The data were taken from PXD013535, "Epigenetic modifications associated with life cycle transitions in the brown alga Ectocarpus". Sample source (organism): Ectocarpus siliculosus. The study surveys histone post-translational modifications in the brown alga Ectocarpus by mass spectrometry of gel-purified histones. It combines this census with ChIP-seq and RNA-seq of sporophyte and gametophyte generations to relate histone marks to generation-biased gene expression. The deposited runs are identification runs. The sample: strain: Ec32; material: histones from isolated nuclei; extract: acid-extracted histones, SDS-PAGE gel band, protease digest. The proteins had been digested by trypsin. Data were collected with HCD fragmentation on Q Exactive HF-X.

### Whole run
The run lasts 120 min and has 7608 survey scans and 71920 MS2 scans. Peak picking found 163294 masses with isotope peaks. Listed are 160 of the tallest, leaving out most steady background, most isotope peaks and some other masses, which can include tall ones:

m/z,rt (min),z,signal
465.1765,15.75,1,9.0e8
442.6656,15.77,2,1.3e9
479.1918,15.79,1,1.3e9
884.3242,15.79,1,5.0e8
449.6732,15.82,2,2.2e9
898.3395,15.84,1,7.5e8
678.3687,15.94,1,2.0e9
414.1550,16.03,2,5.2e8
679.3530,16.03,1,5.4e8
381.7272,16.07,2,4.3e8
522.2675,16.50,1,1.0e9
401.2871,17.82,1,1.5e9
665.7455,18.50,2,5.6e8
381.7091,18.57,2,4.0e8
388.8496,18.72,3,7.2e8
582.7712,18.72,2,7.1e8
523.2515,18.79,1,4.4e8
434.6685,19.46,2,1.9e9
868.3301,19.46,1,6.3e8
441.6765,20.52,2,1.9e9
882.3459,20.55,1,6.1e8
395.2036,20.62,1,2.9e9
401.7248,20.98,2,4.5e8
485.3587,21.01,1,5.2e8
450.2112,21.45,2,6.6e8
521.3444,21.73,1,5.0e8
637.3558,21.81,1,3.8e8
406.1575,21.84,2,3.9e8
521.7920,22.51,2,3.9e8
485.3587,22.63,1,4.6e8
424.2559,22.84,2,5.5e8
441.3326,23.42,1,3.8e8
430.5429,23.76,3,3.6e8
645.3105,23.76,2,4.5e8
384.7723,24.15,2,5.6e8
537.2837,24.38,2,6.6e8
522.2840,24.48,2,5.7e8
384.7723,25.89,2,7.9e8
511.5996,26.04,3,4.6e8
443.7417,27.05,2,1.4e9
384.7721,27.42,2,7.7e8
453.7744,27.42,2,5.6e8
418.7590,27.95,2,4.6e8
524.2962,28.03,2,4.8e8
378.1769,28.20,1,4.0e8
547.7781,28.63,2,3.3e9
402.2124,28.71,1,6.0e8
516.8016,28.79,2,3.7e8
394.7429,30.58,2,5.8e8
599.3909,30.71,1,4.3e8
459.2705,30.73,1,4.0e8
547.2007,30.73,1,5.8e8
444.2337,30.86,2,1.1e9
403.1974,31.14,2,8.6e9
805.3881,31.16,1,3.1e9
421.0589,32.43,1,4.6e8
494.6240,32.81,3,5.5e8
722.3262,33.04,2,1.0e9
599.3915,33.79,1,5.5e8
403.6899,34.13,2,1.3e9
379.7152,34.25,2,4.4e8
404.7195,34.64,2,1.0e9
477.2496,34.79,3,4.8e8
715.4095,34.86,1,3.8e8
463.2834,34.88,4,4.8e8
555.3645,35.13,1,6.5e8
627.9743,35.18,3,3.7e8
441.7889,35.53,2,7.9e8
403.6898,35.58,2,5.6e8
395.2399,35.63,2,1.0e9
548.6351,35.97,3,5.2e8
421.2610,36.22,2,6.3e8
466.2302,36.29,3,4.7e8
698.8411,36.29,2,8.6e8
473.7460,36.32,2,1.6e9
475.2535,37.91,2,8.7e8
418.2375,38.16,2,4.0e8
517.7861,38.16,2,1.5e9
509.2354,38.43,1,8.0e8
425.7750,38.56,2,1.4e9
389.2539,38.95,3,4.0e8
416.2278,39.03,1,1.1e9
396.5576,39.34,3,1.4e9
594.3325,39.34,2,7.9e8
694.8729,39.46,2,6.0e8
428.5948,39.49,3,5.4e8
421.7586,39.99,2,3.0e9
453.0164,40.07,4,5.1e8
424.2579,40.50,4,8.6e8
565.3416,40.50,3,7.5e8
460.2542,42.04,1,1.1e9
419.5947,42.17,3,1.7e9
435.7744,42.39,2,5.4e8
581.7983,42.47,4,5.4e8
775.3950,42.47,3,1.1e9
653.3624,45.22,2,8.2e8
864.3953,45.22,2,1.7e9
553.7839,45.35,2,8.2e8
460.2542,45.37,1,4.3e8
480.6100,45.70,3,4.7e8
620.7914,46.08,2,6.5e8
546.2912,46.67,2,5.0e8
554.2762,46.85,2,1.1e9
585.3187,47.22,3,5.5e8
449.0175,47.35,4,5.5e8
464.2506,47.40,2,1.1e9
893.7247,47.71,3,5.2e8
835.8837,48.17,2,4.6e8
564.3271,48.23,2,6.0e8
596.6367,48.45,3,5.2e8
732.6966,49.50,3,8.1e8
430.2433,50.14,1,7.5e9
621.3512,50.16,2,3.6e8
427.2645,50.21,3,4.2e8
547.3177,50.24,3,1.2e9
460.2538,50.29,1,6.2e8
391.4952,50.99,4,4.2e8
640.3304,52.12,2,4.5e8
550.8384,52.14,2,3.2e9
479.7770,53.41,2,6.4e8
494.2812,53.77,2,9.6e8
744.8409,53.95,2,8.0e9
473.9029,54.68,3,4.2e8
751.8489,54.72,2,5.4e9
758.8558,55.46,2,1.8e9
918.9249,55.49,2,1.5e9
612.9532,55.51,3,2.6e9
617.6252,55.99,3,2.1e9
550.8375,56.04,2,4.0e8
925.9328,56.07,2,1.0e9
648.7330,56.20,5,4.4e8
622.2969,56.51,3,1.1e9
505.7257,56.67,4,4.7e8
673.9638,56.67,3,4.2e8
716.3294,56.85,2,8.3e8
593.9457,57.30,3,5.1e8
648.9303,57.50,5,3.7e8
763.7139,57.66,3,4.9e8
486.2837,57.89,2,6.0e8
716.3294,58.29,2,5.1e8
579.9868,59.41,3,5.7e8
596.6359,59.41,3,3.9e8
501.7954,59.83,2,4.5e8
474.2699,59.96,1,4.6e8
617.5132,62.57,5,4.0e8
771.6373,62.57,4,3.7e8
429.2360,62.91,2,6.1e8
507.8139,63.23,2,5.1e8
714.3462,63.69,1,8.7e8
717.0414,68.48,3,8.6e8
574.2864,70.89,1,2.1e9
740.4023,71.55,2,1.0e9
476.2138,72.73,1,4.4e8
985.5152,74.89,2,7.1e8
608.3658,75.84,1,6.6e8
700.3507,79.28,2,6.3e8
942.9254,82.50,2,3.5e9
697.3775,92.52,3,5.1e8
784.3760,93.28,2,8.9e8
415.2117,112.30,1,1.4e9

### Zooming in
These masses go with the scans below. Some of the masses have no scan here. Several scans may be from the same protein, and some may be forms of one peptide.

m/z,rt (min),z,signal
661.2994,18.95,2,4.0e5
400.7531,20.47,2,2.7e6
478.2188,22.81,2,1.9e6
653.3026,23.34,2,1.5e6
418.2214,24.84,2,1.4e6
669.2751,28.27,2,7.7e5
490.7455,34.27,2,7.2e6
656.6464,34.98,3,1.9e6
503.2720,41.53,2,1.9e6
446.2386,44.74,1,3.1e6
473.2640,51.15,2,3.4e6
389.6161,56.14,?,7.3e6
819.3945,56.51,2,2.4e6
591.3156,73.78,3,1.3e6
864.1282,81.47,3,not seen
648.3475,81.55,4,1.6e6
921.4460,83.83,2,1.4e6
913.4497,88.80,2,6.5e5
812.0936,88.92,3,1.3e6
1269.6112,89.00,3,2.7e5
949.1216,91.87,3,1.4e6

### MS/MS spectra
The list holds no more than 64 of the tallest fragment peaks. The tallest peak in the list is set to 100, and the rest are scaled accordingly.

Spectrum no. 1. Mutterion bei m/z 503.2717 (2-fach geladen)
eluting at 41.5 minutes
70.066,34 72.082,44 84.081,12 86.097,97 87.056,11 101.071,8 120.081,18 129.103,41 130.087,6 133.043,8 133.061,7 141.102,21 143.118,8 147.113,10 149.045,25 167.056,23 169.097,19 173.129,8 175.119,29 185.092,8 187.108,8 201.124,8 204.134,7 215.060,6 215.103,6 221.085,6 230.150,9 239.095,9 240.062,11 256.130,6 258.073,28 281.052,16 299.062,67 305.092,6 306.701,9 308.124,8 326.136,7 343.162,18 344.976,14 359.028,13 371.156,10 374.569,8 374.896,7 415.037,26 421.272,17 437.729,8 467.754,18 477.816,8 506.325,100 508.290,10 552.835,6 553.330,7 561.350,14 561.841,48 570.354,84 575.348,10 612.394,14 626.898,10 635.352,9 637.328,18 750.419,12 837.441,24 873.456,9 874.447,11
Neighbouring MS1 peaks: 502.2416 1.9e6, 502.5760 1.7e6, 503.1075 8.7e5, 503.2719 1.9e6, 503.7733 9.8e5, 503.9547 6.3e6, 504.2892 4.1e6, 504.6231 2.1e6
Best match: APSIEYVAR (90%)
Ions assigned:
86.10,imm. L/I
72.08,imm. V
70.07,imm. P
175.12,y(1)
837.44,y(7)
141.10,a(2)
169.10,b(2)
467.75,y(8)^2+
637.33,y(5)
750.42,y(6)
508.29,y(4)
256.13,b(3)

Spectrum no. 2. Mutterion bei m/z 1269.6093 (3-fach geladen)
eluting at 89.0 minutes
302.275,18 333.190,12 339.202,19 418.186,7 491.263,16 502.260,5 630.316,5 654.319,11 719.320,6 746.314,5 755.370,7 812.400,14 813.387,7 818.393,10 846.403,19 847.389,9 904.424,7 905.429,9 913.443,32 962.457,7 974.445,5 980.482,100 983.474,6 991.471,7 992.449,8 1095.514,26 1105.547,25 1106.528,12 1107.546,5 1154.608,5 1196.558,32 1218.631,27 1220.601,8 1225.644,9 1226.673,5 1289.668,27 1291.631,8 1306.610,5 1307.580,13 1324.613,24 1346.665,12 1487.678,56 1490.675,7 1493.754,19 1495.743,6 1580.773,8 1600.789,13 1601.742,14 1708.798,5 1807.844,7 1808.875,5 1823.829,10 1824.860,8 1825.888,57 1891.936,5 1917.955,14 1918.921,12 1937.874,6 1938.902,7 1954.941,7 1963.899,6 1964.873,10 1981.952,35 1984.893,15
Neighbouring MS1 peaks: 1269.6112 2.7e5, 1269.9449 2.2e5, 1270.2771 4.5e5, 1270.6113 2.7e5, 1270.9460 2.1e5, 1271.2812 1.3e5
Best match: GGM(+15.99)RPFGVSSILAGFSQDGTPQIYQTDPAGTYSAWK (99%)
Ions assigned:
980.48,y(9)
1825.89,y(16)
1487.68,y(13)
1981.95,b(20)
913.44,y(16)^2+
1196.56,y(11)
1289.67,b(13)
1218.63,b(12)
1095.51,y(10)
1105.55,b(11)
1324.61,y(12)
846.40,b(17)-NH3^2+
339.20,int. PQI
1493.75,b(15)
491.26,y(4)
812.40,y(7)
1600.79,y(14)
1307.58,y(12)-NH3
333.19,y(2)
1346.67,b(14)
654.32,y(5)
818.39,b(8)
905.43,b(9)
992.45,b(10)
1580.77,b(16)
904.42,y(16)-H2O^2+
962.46,y(9)-H2O
418.19,b(4)
755.37,y(6)
1807.84,y(16)-H2O
991.47,b(20)^2+
983.47,y(18)-H2O^2+
1963.90,b(20)-H2O
719.32,b(7)
974.45,b(10)-H2O
1306.61,y(12)-H2O
1808.88,y(16)-NH3

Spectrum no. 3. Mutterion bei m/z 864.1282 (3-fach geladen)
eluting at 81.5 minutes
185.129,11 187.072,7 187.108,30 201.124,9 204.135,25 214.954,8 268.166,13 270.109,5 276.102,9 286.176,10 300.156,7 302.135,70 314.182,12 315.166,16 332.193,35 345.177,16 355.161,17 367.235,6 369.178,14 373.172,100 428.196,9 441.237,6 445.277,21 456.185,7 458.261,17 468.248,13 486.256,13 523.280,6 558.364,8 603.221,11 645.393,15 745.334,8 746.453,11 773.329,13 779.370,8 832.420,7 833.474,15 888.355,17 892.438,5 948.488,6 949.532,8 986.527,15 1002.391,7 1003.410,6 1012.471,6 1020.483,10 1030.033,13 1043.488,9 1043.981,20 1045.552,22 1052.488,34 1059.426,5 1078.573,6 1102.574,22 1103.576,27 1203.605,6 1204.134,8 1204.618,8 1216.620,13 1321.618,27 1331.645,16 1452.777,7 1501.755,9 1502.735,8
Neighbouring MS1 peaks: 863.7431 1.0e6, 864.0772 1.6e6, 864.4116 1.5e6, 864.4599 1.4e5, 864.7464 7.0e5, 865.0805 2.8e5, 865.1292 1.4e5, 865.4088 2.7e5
Best match: AITVFSPDGHLFQVEYAIEAVKR (90%)
Ions assigned:
1103.58,y(19)^2+
986.53,y(17)^2+
1030.03,y(18)^2+
268.17,b(3)-H2O
185.13,b(2)
286.18,b(3)
949.53,y(8)
1452.78,y(12)
367.24,b(4)-H2O
1078.57,y(9)
1203.61,y(21)^2+

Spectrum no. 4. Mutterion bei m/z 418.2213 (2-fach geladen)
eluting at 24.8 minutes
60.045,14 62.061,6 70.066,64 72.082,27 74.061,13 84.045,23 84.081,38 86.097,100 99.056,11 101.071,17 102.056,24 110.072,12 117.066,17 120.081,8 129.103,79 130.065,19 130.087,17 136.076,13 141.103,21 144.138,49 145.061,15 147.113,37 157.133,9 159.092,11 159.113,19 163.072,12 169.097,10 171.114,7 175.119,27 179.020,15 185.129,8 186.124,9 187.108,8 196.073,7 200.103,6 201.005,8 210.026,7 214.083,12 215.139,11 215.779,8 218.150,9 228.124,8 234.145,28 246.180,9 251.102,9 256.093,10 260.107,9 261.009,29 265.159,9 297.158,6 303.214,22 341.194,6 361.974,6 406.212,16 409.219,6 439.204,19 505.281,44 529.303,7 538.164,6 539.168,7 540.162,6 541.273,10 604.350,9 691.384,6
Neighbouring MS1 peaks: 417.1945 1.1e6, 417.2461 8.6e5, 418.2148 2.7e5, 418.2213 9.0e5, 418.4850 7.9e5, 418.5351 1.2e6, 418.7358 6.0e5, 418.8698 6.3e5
Best match: GSSVVC(+57.02)VK (98%)
Ions assigned:
129.10,y(1)-H2O
505.28,y(4)
84.08,imm. K-NH3
147.11,y(1)
72.08,imm. V
130.09,y(1)-NH3
117.07,a(2)
406.21,y(3)
145.06,b(2)
60.05,imm. S
214.08,b(3)-H2O
246.18,y(2)
604.35,y(5)
409.22,p-H2O^2+
691.38,y(6)

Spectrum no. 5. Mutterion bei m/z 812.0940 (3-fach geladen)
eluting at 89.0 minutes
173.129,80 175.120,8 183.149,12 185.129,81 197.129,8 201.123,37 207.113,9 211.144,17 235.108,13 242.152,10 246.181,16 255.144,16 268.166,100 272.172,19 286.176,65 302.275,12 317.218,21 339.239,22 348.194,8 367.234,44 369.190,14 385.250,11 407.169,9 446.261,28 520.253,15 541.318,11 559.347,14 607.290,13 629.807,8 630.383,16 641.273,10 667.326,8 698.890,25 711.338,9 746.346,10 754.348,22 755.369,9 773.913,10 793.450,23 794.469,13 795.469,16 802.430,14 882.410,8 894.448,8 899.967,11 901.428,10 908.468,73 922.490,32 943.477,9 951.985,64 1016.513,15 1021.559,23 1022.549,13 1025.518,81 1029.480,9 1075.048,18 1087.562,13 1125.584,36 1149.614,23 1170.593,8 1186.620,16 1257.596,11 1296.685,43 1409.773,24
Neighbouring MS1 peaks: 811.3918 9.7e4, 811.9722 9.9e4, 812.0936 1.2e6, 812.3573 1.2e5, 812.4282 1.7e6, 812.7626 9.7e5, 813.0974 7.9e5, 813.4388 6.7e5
Relative to scan 3, this peptide measures about 156.10 Da lighter. The peaks in common include scan 3's b(2) and b(3). Moved by the same mass, divided by the ion's charge: that scan's y(9) to 922.49 (y(8) here), y(12) to 1296.69 (y(11) here), y(17)^2+ to 908.47 (y(16)^2+ here), y(18)^2+ to 951.99 (y(17)^2+ here).
Best match: AITVFSPDGHLFQVEYAIEAVK (99%)
Ions assigned:
268.17,b(3)-H2O
185.13,b(2)
1025.52,b(10)
173.13,int. TV-CO
908.47,y(16)^2+
286.18,b(3)
951.99,y(17)^2+
367.23,b(4)-H2O
1296.69,y(11)
201.12,int. TV
1125.58,y(20)^2+
922.49,y(8)
446.26,y(4)
1409.77,y(12)
793.45,y(7)
1021.56,y(9)
1149.61,y(10)
317.22,y(3)
1075.05,y(19)^2+
246.18,y(2)
630.38,y(6)
1016.51,y(18)-H2O^2+
520.25,int. PDGHL
802.43,y(14)^2+
559.35,y(5)
235.11,int. FS
899.97,y(16)-NH3^2+
385.25,b(4)
773.91,y(13)^2+
207.11,int. FS-CO
943.48,y(17)-NH3^2+
407.17,int. PDGH
348.19,int. TVF
894.45,b(16)-NH3^2+

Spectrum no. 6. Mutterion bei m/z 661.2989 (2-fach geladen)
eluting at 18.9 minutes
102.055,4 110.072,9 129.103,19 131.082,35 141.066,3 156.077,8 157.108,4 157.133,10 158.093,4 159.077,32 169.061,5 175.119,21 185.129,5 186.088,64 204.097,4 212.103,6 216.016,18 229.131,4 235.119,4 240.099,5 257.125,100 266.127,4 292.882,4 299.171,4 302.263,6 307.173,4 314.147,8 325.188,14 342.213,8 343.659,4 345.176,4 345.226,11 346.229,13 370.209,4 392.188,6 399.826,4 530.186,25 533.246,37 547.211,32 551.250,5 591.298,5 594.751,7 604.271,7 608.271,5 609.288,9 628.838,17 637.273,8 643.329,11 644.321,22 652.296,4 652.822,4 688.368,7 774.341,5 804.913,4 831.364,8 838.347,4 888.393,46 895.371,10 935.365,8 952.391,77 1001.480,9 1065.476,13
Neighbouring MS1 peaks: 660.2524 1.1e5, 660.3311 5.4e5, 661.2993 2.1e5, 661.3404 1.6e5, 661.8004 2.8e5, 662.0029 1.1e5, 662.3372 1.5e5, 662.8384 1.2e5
Best match: ANAIGGSNSNNM(+15.99)R (99%)
Ions assigned:
257.13,b(3)
952.39,y(9)
186.09,b(2)
888.39,y(9)-CH4SO
533.25,y(10)^2+
175.12,y(1)
1065.48,y(10)
895.37,y(8)
157.13,int. AI-CO
1001.48,y(10)-CH4SO
637.27,y(5)
935.37,y(9)-NH3
342.21,a(4)
169.06,b(2)-NH3
240.10,b(3)-NH3
185.13,int. AI
157.11,y(1)-H2O
652.30,p-H2O^2+
299.17,int. NAI
158.09,a(2)
370.21,b(4)
838.35,y(7)
229.13,a(3)

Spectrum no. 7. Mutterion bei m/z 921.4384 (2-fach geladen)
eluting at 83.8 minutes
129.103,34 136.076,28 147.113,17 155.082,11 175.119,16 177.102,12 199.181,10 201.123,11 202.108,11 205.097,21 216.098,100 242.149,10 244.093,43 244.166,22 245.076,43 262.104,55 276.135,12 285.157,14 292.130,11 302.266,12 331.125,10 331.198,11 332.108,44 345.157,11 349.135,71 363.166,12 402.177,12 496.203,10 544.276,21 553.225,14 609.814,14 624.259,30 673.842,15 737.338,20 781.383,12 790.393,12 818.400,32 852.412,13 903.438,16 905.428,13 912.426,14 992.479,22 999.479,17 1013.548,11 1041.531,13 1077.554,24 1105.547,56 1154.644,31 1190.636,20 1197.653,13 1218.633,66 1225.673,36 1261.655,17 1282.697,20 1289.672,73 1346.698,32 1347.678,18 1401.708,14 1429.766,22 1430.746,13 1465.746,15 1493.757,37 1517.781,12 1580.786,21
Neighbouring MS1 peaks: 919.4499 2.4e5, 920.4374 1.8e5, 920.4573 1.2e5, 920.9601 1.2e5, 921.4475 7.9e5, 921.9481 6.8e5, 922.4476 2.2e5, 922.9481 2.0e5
Compared with scan 2, this peptide measures about 1964.94 Da lighter. Recurring here: that scan's b(8), b(9), b(11), b(12), b(13), b(15) and b(16).
Best match: GGM(+15.99)RPFGVSSILAGFSQD (90%)
Ions assigned:
216.10,int. SQ
1289.67,b(13)
349.14,y(3)
1218.63,b(12)
1105.55,b(11)
262.10,y(2)
332.11,y(3)-NH3
245.08,y(2)-NH3
244.09,y(2)-H2O
1493.76,b(15)
1225.67,b(13)-CH4SO
1346.70,b(14)
818.40,b(8)
624.26,y(6)
1077.55,a(11)
1429.77,b(15)-CH4SO
992.48,b(10)
544.28,b(11)-H2O^2+
1580.79,b(16)
205.10,int. FG
1282.70,b(14)-CH4SO
1190.64,a(12)
737.34,y(7)
673.84,b(14)^2+
553.23,y(5)
609.81,b(12)^2+
912.43,p-H2O^2+
905.43,b(9)
363.17,int. FSQ
177.10,int. FG-CO
276.14,int. AGF
201.12,int. SI
345.16,int. FSQ-H2O
292.13,int. GFS
242.15,int. LAG
331.13,y(3)-H2O
496.20,y(4)

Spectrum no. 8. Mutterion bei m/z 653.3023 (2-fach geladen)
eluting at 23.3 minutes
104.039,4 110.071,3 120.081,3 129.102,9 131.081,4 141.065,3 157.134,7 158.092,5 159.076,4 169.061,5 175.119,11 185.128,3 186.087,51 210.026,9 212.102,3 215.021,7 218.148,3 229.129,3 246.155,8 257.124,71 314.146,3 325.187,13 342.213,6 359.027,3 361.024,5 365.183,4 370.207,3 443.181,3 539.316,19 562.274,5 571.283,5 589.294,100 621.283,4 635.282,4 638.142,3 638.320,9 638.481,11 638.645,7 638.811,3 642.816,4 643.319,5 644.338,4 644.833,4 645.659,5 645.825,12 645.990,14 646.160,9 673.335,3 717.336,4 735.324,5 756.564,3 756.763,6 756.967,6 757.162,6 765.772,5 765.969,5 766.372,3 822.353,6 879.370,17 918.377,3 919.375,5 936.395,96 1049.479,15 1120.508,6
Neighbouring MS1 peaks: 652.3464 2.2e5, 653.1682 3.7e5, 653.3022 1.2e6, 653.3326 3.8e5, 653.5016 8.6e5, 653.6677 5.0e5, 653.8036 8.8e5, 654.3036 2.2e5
Against scan 6, the neutral mass is about 15.99 Da lighter. Recurring here: that scan's b(2), b(3), b(4) and y(1). Shifted by that mass: scan 6's y(5) to 621.28, y(7) to 822.35, y(8) to 879.37, y(9) to 936.40, y(10) to 1049.48.
Best match: ANAIGGSNSNNMR (99%)
Ions assigned:
936.40,y(9)
257.12,b(3)
186.09,b(2)
879.37,y(8)
1049.48,y(10)
175.12,y(1)
157.13,int. AI-CO
342.21,a(4)
822.35,y(7)
1120.51,y(11)
919.38,y(9)-NH3
158.09,a(2)
169.06,b(2)-NH3
571.28,b(7)
735.32,y(6)
621.28,y(5)
229.13,a(3)
185.13,int. AI
918.38,y(9)-H2O
370.21,b(4)

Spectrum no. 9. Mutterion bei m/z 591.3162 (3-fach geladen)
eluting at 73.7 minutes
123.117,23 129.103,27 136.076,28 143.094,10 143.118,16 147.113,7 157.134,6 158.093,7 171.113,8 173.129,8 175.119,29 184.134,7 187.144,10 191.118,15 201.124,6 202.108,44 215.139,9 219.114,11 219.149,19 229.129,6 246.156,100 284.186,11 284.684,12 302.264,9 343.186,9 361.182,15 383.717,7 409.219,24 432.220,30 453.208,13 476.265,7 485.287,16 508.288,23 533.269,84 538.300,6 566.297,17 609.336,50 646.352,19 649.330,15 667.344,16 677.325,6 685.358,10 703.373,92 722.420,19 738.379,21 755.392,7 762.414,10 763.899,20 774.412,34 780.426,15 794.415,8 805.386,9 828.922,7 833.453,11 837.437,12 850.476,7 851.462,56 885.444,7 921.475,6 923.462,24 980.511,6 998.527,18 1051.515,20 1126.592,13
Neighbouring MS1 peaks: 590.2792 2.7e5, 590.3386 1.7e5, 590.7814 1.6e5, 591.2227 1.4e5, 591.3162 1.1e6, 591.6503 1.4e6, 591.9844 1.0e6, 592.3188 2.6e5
Best match: IDSHITLAFAGLTADAR (99%)
Ions assigned:
246.16,y(2)
703.37,y(7)
533.27,y(5)
851.46,b(8)
774.41,y(8)
432.22,y(4)
175.12,y(1)
763.90,b(15)^2+
646.35,y(6)
998.53,b(9)
566.30,b(5)
143.12,int. GL-CO
667.34,b(6)
361.18,y(3)
780.43,b(7)
191.12,int. AF-CO
649.33,b(6)-H2O
453.21,b(4)
1126.59,b(11)
833.45,b(8)-H2O
219.11,int. AF
762.41,b(7)-H2O
685.36,y(7)-H2O
187.14,int. IT-CO
215.14,int. IT
343.19,y(7)-H2O^2+
171.11,int. GL
158.09,y(1)-NH3
538.30,a(5)
201.12,a(2)
229.13,y(2)-NH3
921.48,y(9)
Probably mixed in: VFYRDIEQLTVYAR (3+, m/z 591.65): y(3) 409.22, y(4) 508.29, y(5) 609.34, y(6) 722.42, b(6) 794.42, y(7) 850.48, b(7) 923.46, b(8) 1051.52

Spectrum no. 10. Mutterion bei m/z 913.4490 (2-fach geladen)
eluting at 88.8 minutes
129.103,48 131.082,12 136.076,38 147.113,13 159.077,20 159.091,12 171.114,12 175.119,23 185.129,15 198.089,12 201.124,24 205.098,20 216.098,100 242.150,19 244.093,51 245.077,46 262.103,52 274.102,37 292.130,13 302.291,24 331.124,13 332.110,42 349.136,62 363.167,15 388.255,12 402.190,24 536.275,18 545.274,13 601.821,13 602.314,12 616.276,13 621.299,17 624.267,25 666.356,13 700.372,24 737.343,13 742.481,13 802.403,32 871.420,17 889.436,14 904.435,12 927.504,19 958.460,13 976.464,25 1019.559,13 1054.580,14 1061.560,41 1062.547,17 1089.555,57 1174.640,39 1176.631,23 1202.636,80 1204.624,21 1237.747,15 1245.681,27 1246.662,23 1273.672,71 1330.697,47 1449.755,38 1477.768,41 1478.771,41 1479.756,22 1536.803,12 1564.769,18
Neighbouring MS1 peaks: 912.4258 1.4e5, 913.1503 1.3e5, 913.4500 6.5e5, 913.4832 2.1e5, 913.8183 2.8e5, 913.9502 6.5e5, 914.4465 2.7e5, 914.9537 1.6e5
Against scan 7, this peptide measures about 15.98 Da lighter. The peaks in common include that scan's y(2), y(3), y(6) and y(7). Moved by the same mass, divided by the ion's charge: that scan's b(8) to 802.40, b(9) to 889.44, b(11) to 1089.56, b(12) to 1202.64, b(12)^2+ to 601.82.
Best match: GGMRPFGVSSILAGFSQD (99%)
Ions assigned:
216.10,int. SQ
1202.64,b(12)
1273.67,b(13)
349.14,y(3)
1089.56,b(11)
262.10,y(2)
244.09,y(2)-H2O
1330.70,b(14)
245.08,y(2)-NH3
332.11,y(3)-NH3
1061.56,a(11)
1477.77,b(15)
1478.77,b(15) isotope
1174.64,a(12)
802.40,b(8)
1245.68,a(13)
624.27,y(6)
976.46,b(10)
201.12,int. SI
402.19,b(4)
205.10,int. FG
242.15,int. LAG
1564.77,b(16)
536.28,b(11)-H2O^2+
871.42,b(9)-H2O
363.17,int. FSQ
185.13,int. LA
889.44,b(9)
737.34,y(7)
601.82,b(12)^2+
545.27,b(11)^2+
292.13,int. GFS
331.12,y(3)-H2O
958.46,b(10)-H2O
198.09,int. SQ-H2O
1536.80,a(16)
904.44,p-H2O^2+

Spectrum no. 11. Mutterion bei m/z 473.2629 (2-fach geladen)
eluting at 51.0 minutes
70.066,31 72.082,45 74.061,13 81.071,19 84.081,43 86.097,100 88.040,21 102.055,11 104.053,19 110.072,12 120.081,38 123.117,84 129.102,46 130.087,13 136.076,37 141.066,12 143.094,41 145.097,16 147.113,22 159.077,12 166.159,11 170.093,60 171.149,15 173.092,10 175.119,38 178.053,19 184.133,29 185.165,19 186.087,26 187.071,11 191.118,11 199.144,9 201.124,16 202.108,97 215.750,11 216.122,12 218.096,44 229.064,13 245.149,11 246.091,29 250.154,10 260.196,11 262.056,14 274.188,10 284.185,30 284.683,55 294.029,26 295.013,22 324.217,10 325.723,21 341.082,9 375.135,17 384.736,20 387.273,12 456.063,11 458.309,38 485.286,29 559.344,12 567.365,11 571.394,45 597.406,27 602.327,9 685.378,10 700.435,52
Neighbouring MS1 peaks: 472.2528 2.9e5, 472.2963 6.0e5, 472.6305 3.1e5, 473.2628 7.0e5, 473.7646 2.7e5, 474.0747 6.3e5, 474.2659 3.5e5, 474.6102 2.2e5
Best match: NMEIAIVR (99%)
Ions assigned:
86.10,imm. L/I
700.44,y(6)
72.08,imm. V
571.39,y(5)
218.10,a(2)
175.12,y(1)
458.31,y(4)
246.09,b(2)
104.05,imm. M
375.14,b(3)
229.06,b(2)-NH3
387.27,y(3)
102.06,imm. E
274.19,y(2)

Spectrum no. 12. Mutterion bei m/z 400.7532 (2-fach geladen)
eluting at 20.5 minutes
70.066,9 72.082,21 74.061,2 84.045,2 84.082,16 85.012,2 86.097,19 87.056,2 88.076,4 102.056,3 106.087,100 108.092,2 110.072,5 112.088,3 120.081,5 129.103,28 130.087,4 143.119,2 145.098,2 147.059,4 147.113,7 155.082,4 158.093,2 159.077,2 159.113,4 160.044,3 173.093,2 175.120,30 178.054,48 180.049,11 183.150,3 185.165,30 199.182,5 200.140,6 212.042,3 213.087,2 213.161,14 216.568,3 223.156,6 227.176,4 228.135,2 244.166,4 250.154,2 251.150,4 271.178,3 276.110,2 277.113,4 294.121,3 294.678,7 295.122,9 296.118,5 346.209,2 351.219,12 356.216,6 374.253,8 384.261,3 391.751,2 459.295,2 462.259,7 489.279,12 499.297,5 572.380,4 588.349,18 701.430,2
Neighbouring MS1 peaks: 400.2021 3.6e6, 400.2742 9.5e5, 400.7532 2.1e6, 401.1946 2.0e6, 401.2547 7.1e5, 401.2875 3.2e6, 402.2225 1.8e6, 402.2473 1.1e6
Best match: VLVDKAR (75%)
Ions assigned:
175.12,y(1)
185.17,a(2)
72.08,imm. V
86.10,imm. L/I
588.35,y(5)
84.08,imm. K-NH3
213.16,b(2)
351.22,y(6)^2+
489.28,y(4)
374.25,y(3)
294.68,y(5)^2+
112.09,imm. R-NH3
701.43,y(6)
158.09,y(1)-NH3
391.75,p-H2O^2+

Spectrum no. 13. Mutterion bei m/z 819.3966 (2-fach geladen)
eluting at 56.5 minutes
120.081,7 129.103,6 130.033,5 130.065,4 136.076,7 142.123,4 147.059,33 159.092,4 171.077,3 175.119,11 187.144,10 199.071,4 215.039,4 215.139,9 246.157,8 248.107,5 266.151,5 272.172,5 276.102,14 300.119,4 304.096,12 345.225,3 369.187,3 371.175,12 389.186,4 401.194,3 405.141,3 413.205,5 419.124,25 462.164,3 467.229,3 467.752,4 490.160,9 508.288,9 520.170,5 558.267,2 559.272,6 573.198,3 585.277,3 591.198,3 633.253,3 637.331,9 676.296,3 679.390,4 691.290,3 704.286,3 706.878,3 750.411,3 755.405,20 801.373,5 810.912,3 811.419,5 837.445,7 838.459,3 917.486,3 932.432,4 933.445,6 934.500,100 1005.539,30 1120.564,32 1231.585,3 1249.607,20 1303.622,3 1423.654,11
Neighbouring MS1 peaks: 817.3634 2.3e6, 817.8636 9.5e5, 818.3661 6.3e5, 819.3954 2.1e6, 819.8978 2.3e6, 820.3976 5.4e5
Compared with scan 1, the neutral mass is about 632.25 Da heavier. The peaks in common include scan 1's y(1), y(4), y(5), y(6), y(7) and y(8)^2+.
Best match: LTC(+71.04)EDAPSIEYVAR (90%)
Ions assigned:
934.50,y(8)
1120.56,y(10)
1005.54,y(9)
419.12,int. C(+71.04)ED
1249.61,y(11)
276.10,int. TC(+71.04)
371.18,b(3)-H2O
304.10,int. C(+71.04)E
1423.65,y(12)
175.12,y(1)
187.14,a(2)
637.33,y(5)
508.29,y(4)
215.14,b(2)
490.16,int. C(+71.04)EDA
246.16,y(2)
837.45,y(7)
136.08,imm. Y
520.17,int. TC(+71.04)ED
248.11,int. TC(+71.04)-CO
467.75,y(8)^2+
389.19,b(3)
345.23,y(3)
633.25,b(5)
704.29,b(6)
405.14,int. TC(+71.04)E
676.30,a(6)
750.41,y(6)

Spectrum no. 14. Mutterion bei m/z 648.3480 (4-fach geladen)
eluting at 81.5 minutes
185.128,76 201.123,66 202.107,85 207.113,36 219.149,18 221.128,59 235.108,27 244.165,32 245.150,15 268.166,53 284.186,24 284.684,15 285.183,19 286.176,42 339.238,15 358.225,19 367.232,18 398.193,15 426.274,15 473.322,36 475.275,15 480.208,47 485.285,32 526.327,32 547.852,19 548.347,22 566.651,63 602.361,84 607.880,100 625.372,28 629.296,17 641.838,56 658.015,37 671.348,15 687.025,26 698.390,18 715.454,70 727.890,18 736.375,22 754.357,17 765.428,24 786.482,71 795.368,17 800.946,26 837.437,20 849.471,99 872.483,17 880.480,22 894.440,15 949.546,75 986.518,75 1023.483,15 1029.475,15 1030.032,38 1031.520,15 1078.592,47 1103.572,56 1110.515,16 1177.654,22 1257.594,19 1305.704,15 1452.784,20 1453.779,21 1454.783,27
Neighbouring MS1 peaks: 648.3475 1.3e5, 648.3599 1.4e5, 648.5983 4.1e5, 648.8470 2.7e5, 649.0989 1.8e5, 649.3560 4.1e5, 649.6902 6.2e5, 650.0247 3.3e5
The same neutral mass as scan 3, at another charge and at about the same time. Recurring here: scan 3's b(2), b(3), y(8), y(9), y(12), y(17)^2+, y(18)^2+ and y(19)^2+.
Best match: AITVFSPDGHLFQVEYAIEAVKR (99%)
Ions assigned:
602.36,y(5)
185.13,b(2)
949.55,y(8)
986.52,y(17)^2+
786.48,y(7)
715.45,y(6)
201.12,int. TV
1103.57,y(19)^2+
268.17,b(3)-H2O
1078.59,y(9)
286.18,b(3)
1030.03,y(18)^2+
658.02,y(17)^3+
207.11,int. FS-CO
473.32,y(4)
235.11,int. FS
1454.78,y(12) 2nd isotope
687.03,y(18)^3+
880.48,y(15)^2+
1177.65,y(10)
1453.78,y(12) isotope
1452.78,y(12)
358.23,y(6)^2+
367.23,b(4)-H2O
698.39,b(7)-H2O
475.28,y(8)^2+
1305.70,y(11)
894.44,b(16)-NH3^2+

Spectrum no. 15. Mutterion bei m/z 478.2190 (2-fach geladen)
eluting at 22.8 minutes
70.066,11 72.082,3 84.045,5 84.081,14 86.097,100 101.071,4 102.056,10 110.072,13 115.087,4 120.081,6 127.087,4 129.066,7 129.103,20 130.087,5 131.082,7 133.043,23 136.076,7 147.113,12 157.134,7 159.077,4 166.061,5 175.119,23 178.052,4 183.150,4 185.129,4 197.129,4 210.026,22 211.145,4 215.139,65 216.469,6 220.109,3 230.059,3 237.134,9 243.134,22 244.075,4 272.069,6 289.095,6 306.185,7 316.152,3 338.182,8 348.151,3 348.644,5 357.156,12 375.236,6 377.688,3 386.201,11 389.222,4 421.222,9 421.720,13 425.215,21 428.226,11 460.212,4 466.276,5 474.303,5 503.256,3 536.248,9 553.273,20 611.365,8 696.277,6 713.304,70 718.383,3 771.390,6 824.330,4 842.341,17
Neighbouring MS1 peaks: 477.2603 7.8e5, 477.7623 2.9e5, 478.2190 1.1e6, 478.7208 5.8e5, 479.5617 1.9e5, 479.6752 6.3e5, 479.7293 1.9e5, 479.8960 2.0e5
Best match: LEC(+57.02)QSYR (99%)
Ions assigned:
86.10,imm. L/I
713.30,y(5)
215.14,a(2)
133.04,imm. C(cam)
175.12,y(1)
243.13,b(2)
425.22,y(3)
553.27,y(4)
842.34,y(6)
357.16,y(5)^2+
102.06,imm. E
536.25,y(4)-NH3
338.18,y(2)
136.08,imm. Y
696.28,y(5)-NH3
289.10,int. C(+57.02)Q
348.64,y(5)-NH3^2+
84.05,imm. E-H2O
824.33,y(6)-H2O
101.07,imm. Q
348.15,y(5)-H2O^2+

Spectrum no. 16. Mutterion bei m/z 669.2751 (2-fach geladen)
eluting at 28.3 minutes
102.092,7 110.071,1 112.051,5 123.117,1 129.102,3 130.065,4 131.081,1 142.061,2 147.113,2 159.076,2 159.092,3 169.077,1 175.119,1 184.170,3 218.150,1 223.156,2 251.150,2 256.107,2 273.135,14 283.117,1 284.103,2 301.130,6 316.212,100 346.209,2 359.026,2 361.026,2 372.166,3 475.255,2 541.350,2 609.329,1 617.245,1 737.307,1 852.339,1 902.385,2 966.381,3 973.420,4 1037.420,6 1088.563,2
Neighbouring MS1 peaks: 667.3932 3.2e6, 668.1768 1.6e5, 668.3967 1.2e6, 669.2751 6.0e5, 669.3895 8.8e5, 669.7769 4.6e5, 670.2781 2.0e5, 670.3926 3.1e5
Best match: NWANDM(+15.99)DEGAAK (99%)
Ions assigned:
273.14,a(2)
1037.42,y(10)
301.13,b(2)
973.42,y(10)-CH4SO
159.09,imm. W
966.38,y(9)
129.10,y(1)-H2O
372.17,b(3)
284.10,b(2)-NH3
902.39,y(9)-CH4SO
147.11,y(1)
475.26,y(5)
346.21,y(4)
218.15,y(2)
852.34,y(8)
283.12,b(2)-H2O
737.31,y(7)

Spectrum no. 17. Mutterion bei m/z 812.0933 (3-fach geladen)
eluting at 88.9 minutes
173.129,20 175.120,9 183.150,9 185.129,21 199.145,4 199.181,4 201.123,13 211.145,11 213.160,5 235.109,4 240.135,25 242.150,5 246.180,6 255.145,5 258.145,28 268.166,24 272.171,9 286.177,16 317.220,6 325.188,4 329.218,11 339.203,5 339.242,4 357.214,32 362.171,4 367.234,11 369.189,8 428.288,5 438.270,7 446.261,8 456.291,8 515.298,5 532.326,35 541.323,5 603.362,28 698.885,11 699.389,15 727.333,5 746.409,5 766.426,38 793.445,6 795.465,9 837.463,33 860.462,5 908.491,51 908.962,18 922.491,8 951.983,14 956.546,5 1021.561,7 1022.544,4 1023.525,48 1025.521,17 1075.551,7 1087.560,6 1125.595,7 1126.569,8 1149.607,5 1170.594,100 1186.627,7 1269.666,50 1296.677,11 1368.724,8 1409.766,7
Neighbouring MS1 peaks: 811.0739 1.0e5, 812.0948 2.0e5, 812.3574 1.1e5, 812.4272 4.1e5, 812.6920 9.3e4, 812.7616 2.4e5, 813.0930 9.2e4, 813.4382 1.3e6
The same precursor as scan 5 and at about the same time. Shared peaks include that scan's y(7), y(8), y(9), y(10), y(11), y(12), y(17)^2+ and y(20)^2+.
Best match: AITVFSPDGHLFQVEYAIEAVK (99%)
Ions assigned:
268.17,b(3)-H2O
185.13,b(2)
1025.52,b(10)
286.18,b(3)
951.98,y(17)^2+
367.23,b(4)-H2O
1296.68,y(11)
922.49,y(8)
446.26,y(4)
1125.60,y(20)^2+
1021.56,y(9)
1409.77,y(12)
246.18,y(2)
793.45,y(7)
317.22,y(3)
1149.61,y(10)

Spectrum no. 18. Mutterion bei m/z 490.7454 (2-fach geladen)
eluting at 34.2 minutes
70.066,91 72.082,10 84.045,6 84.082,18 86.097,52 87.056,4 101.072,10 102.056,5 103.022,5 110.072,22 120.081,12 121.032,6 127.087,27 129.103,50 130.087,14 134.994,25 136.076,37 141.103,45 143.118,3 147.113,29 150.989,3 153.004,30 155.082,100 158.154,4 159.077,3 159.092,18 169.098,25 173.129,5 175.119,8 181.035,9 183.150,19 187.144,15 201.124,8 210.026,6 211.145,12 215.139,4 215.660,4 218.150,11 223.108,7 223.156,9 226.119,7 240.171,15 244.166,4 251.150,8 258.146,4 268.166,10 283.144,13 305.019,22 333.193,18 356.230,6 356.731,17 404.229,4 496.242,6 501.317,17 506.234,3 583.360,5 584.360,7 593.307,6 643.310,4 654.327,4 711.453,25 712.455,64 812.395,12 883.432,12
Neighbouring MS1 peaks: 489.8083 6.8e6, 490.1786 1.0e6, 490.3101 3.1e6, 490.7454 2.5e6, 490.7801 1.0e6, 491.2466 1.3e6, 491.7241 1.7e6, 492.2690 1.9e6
Relative to scan 2, the neutral mass is about 2826.33 Da lighter. The peaks in common include that scan's y(2), y(5) and y(7).
Best match: PAGTYSAWK (90%)
Ions assigned:
70.07,imm. P
129.10,y(1)-H2O
141.10,a(2)
136.08,imm. Y
147.11,y(1)
169.10,b(2)
84.08,imm. K-NH3
159.09,imm. W
333.19,y(2)
130.09,y(1)-NH3
883.43,y(8)
812.40,y(7)
226.12,b(3)
404.23,y(3)
654.33,y(5)

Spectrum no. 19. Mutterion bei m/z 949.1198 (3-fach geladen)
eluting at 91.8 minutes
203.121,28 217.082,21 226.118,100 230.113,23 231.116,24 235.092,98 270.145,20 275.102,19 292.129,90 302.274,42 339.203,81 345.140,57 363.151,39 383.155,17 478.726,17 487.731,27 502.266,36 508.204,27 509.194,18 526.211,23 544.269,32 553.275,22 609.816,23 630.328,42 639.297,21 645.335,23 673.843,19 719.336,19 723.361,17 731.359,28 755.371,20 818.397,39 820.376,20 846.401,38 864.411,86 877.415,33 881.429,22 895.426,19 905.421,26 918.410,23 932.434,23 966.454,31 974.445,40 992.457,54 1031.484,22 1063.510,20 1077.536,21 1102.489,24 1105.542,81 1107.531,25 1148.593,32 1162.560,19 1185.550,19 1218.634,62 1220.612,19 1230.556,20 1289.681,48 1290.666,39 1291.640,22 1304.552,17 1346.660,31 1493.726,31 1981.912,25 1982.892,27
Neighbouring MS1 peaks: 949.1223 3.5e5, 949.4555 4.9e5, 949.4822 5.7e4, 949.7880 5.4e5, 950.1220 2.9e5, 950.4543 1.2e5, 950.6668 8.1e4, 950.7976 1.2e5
Compared with scan 2, the neutral mass is about 961.47 Da lighter. Shared peaks include scan 2's b(7), b(8), b(9), b(10), b(11), b(12), b(13) and b(20). Shifted by that mass: that scan's y(11) to 235.09 (y(2) here), y(12) to 363.15 (y(3) here), y(13) to 526.21 (y(4) here), y(16) to 864.41 (y(7) here).
Best match: GGM(+15.99)RPFGVSSILAGFSQDGTPQIYQTD (99%)
Ions assigned:
226.12,int. PQ
235.09,y(2)
292.13,int. YQ
864.41,y(7)
1105.54,b(11)
339.20,int. PQI
1218.63,b(12)
345.14,y(3)-H2O
992.46,b(10)
1289.68,b(13)
974.45,b(10)-H2O
818.40,b(8)
363.15,y(3)
846.40,y(7)-H2O
502.27,int. PQIY
544.27,b(11)-H2O^2+
508.20,y(4)-H2O
487.73,b(10)-H2O^2+
905.42,b(9)
1981.91,b(20)
645.34,b(13)^2+
230.11,int. QT
609.82,b(12)^2+
526.21,y(4)
932.43,b(19)-NH3^2+
553.28,b(11)^2+
1031.48,b(21)-NH3^2+
217.08,y(2)-H2O
639.30,y(5)
673.84,b(14)^2+
719.34,b(7)
509.19,y(4)-NH3

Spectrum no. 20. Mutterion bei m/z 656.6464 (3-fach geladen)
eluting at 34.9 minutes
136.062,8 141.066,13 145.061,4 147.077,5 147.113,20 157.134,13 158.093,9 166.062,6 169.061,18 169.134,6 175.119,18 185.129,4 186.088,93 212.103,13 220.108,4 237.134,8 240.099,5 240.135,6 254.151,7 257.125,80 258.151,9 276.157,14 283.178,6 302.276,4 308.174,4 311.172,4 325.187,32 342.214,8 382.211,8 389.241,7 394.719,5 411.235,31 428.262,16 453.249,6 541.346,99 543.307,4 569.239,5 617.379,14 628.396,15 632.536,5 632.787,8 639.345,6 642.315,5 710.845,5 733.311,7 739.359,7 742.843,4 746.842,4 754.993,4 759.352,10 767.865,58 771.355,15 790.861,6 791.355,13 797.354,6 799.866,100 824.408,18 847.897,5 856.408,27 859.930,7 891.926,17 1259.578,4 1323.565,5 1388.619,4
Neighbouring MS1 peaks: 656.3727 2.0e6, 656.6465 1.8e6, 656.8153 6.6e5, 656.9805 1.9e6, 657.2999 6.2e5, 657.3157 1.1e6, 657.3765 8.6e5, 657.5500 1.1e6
Relative to scan 6, the neutral mass is about 646.33 Da heavier. Recurring here: that scan's b(2) and b(3). Moved by the same mass, divided by the ion's charge: scan 6's y(10)^2+ to 856.41 (y(15)^2+ here).
Best match: ANAIGGSNSNNM(+15.99)REFLEK (99%)
Ions assigned:
799.87,y(14)^2+
186.09,b(2)
257.13,b(3)
767.87,y(14)-CH4SO^2+
856.41,y(15)^2+
147.11,y(1)
169.06,b(2)-NH3
824.41,y(15)-CH4SO^2+
891.93,y(16)^2+
771.36,y(13)^2+
276.16,y(2)
791.36,y(14)-NH3^2+
157.13,int. AI-CO
158.09,a(2)
739.36,y(13)-CH4SO^2+
389.24,y(3)
859.93,y(16)-CH4SO^2+
790.86,y(14)-H2O^2+
847.90,y(15)-NH3^2+
240.10,b(3)-NH3
710.85,y(12)-CH4SO^2+
185.13,int. AI
742.84,y(12)^2+
145.06,int. GS

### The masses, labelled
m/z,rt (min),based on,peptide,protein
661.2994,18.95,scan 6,ANAIGGSNSNNM(+15.99)R,Proteasome subunit alpha type (D7FW08)
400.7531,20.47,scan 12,VLVDKAR (uncertain),"Proteasome subunit alpha type (D7FW08), if the peptide is right"
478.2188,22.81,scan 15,LEC(+57.02)QSYR,Proteasome subunit alpha type (D7FW08)
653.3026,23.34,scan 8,ANAIGGSNSNNMR,Proteasome subunit alpha type (D7FW08)
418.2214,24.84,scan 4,GSSVVC(+57.02)VK,Proteasome subunit alpha type (D7FW08)
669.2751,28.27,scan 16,NWANDM(+15.99)DEGAAK,Proteasome subunit alpha type (D7FW08)
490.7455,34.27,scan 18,PAGTYSAWK,Proteasome subunit alpha type (D7FW08)
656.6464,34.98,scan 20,ANAIGGSNSNNM(+15.99)REFLEK,Proteasome subunit alpha type (D7FW08)
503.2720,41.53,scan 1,APSIEYVAR,Proteasome subunit alpha type (D7FW08)
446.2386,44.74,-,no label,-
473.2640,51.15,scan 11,NMEIAIVR,Proteasome subunit alpha type (D7FW08)
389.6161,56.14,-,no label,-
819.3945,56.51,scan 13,LTC(+71.04)EDAPSIEYVAR,Proteasome subunit alpha type (D7FW08)
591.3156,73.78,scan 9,IDSHITLAFAGLTADAR,Proteasome subunit alpha type (D7FW08)
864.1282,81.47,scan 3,AITVFSPDGHLFQVEYAIEAVKR,Proteasome subunit alpha type (D7FW08)
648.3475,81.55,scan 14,AITVFSPDGHLFQVEYAIEAVKR,Proteasome subunit alpha type (D7FW08)
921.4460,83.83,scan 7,GGM(+15.99)RPFGVSSILAGFSQD,Proteasome subunit alpha type (D7FW08)
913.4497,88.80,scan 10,GGMRPFGVSSILAGFSQD,Proteasome subunit alpha type (D7FW08)
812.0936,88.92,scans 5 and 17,AITVFSPDGHLFQVEYAIEAVK,Proteasome subunit alpha type (D7FW08)
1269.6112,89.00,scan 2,GGM(+15.99)RPFGVSSILAGFSQDGTPQIYQTDPAGTYSAWK,Proteasome subunit alpha type (D7FW08)
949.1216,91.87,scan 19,GGM(+15.99)RPFGVSSILAGFSQDGTPQIYQTD,Proteasome subunit alpha type (D7FW08)

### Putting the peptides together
- Scans 1, 2, 3, 4, 5, 6, 7, 8, 9, 10, 11, 13, 14, 15, 16, 17, 18, 19 and 20: 15 peptides of Proteasome subunit alpha type (Esi_0003_0161, D7FW08). These scans cover residues 8-38, 67-83, 91-111, 124-189 and 206-213 of its 251 residues. Scan 12 may belong here too.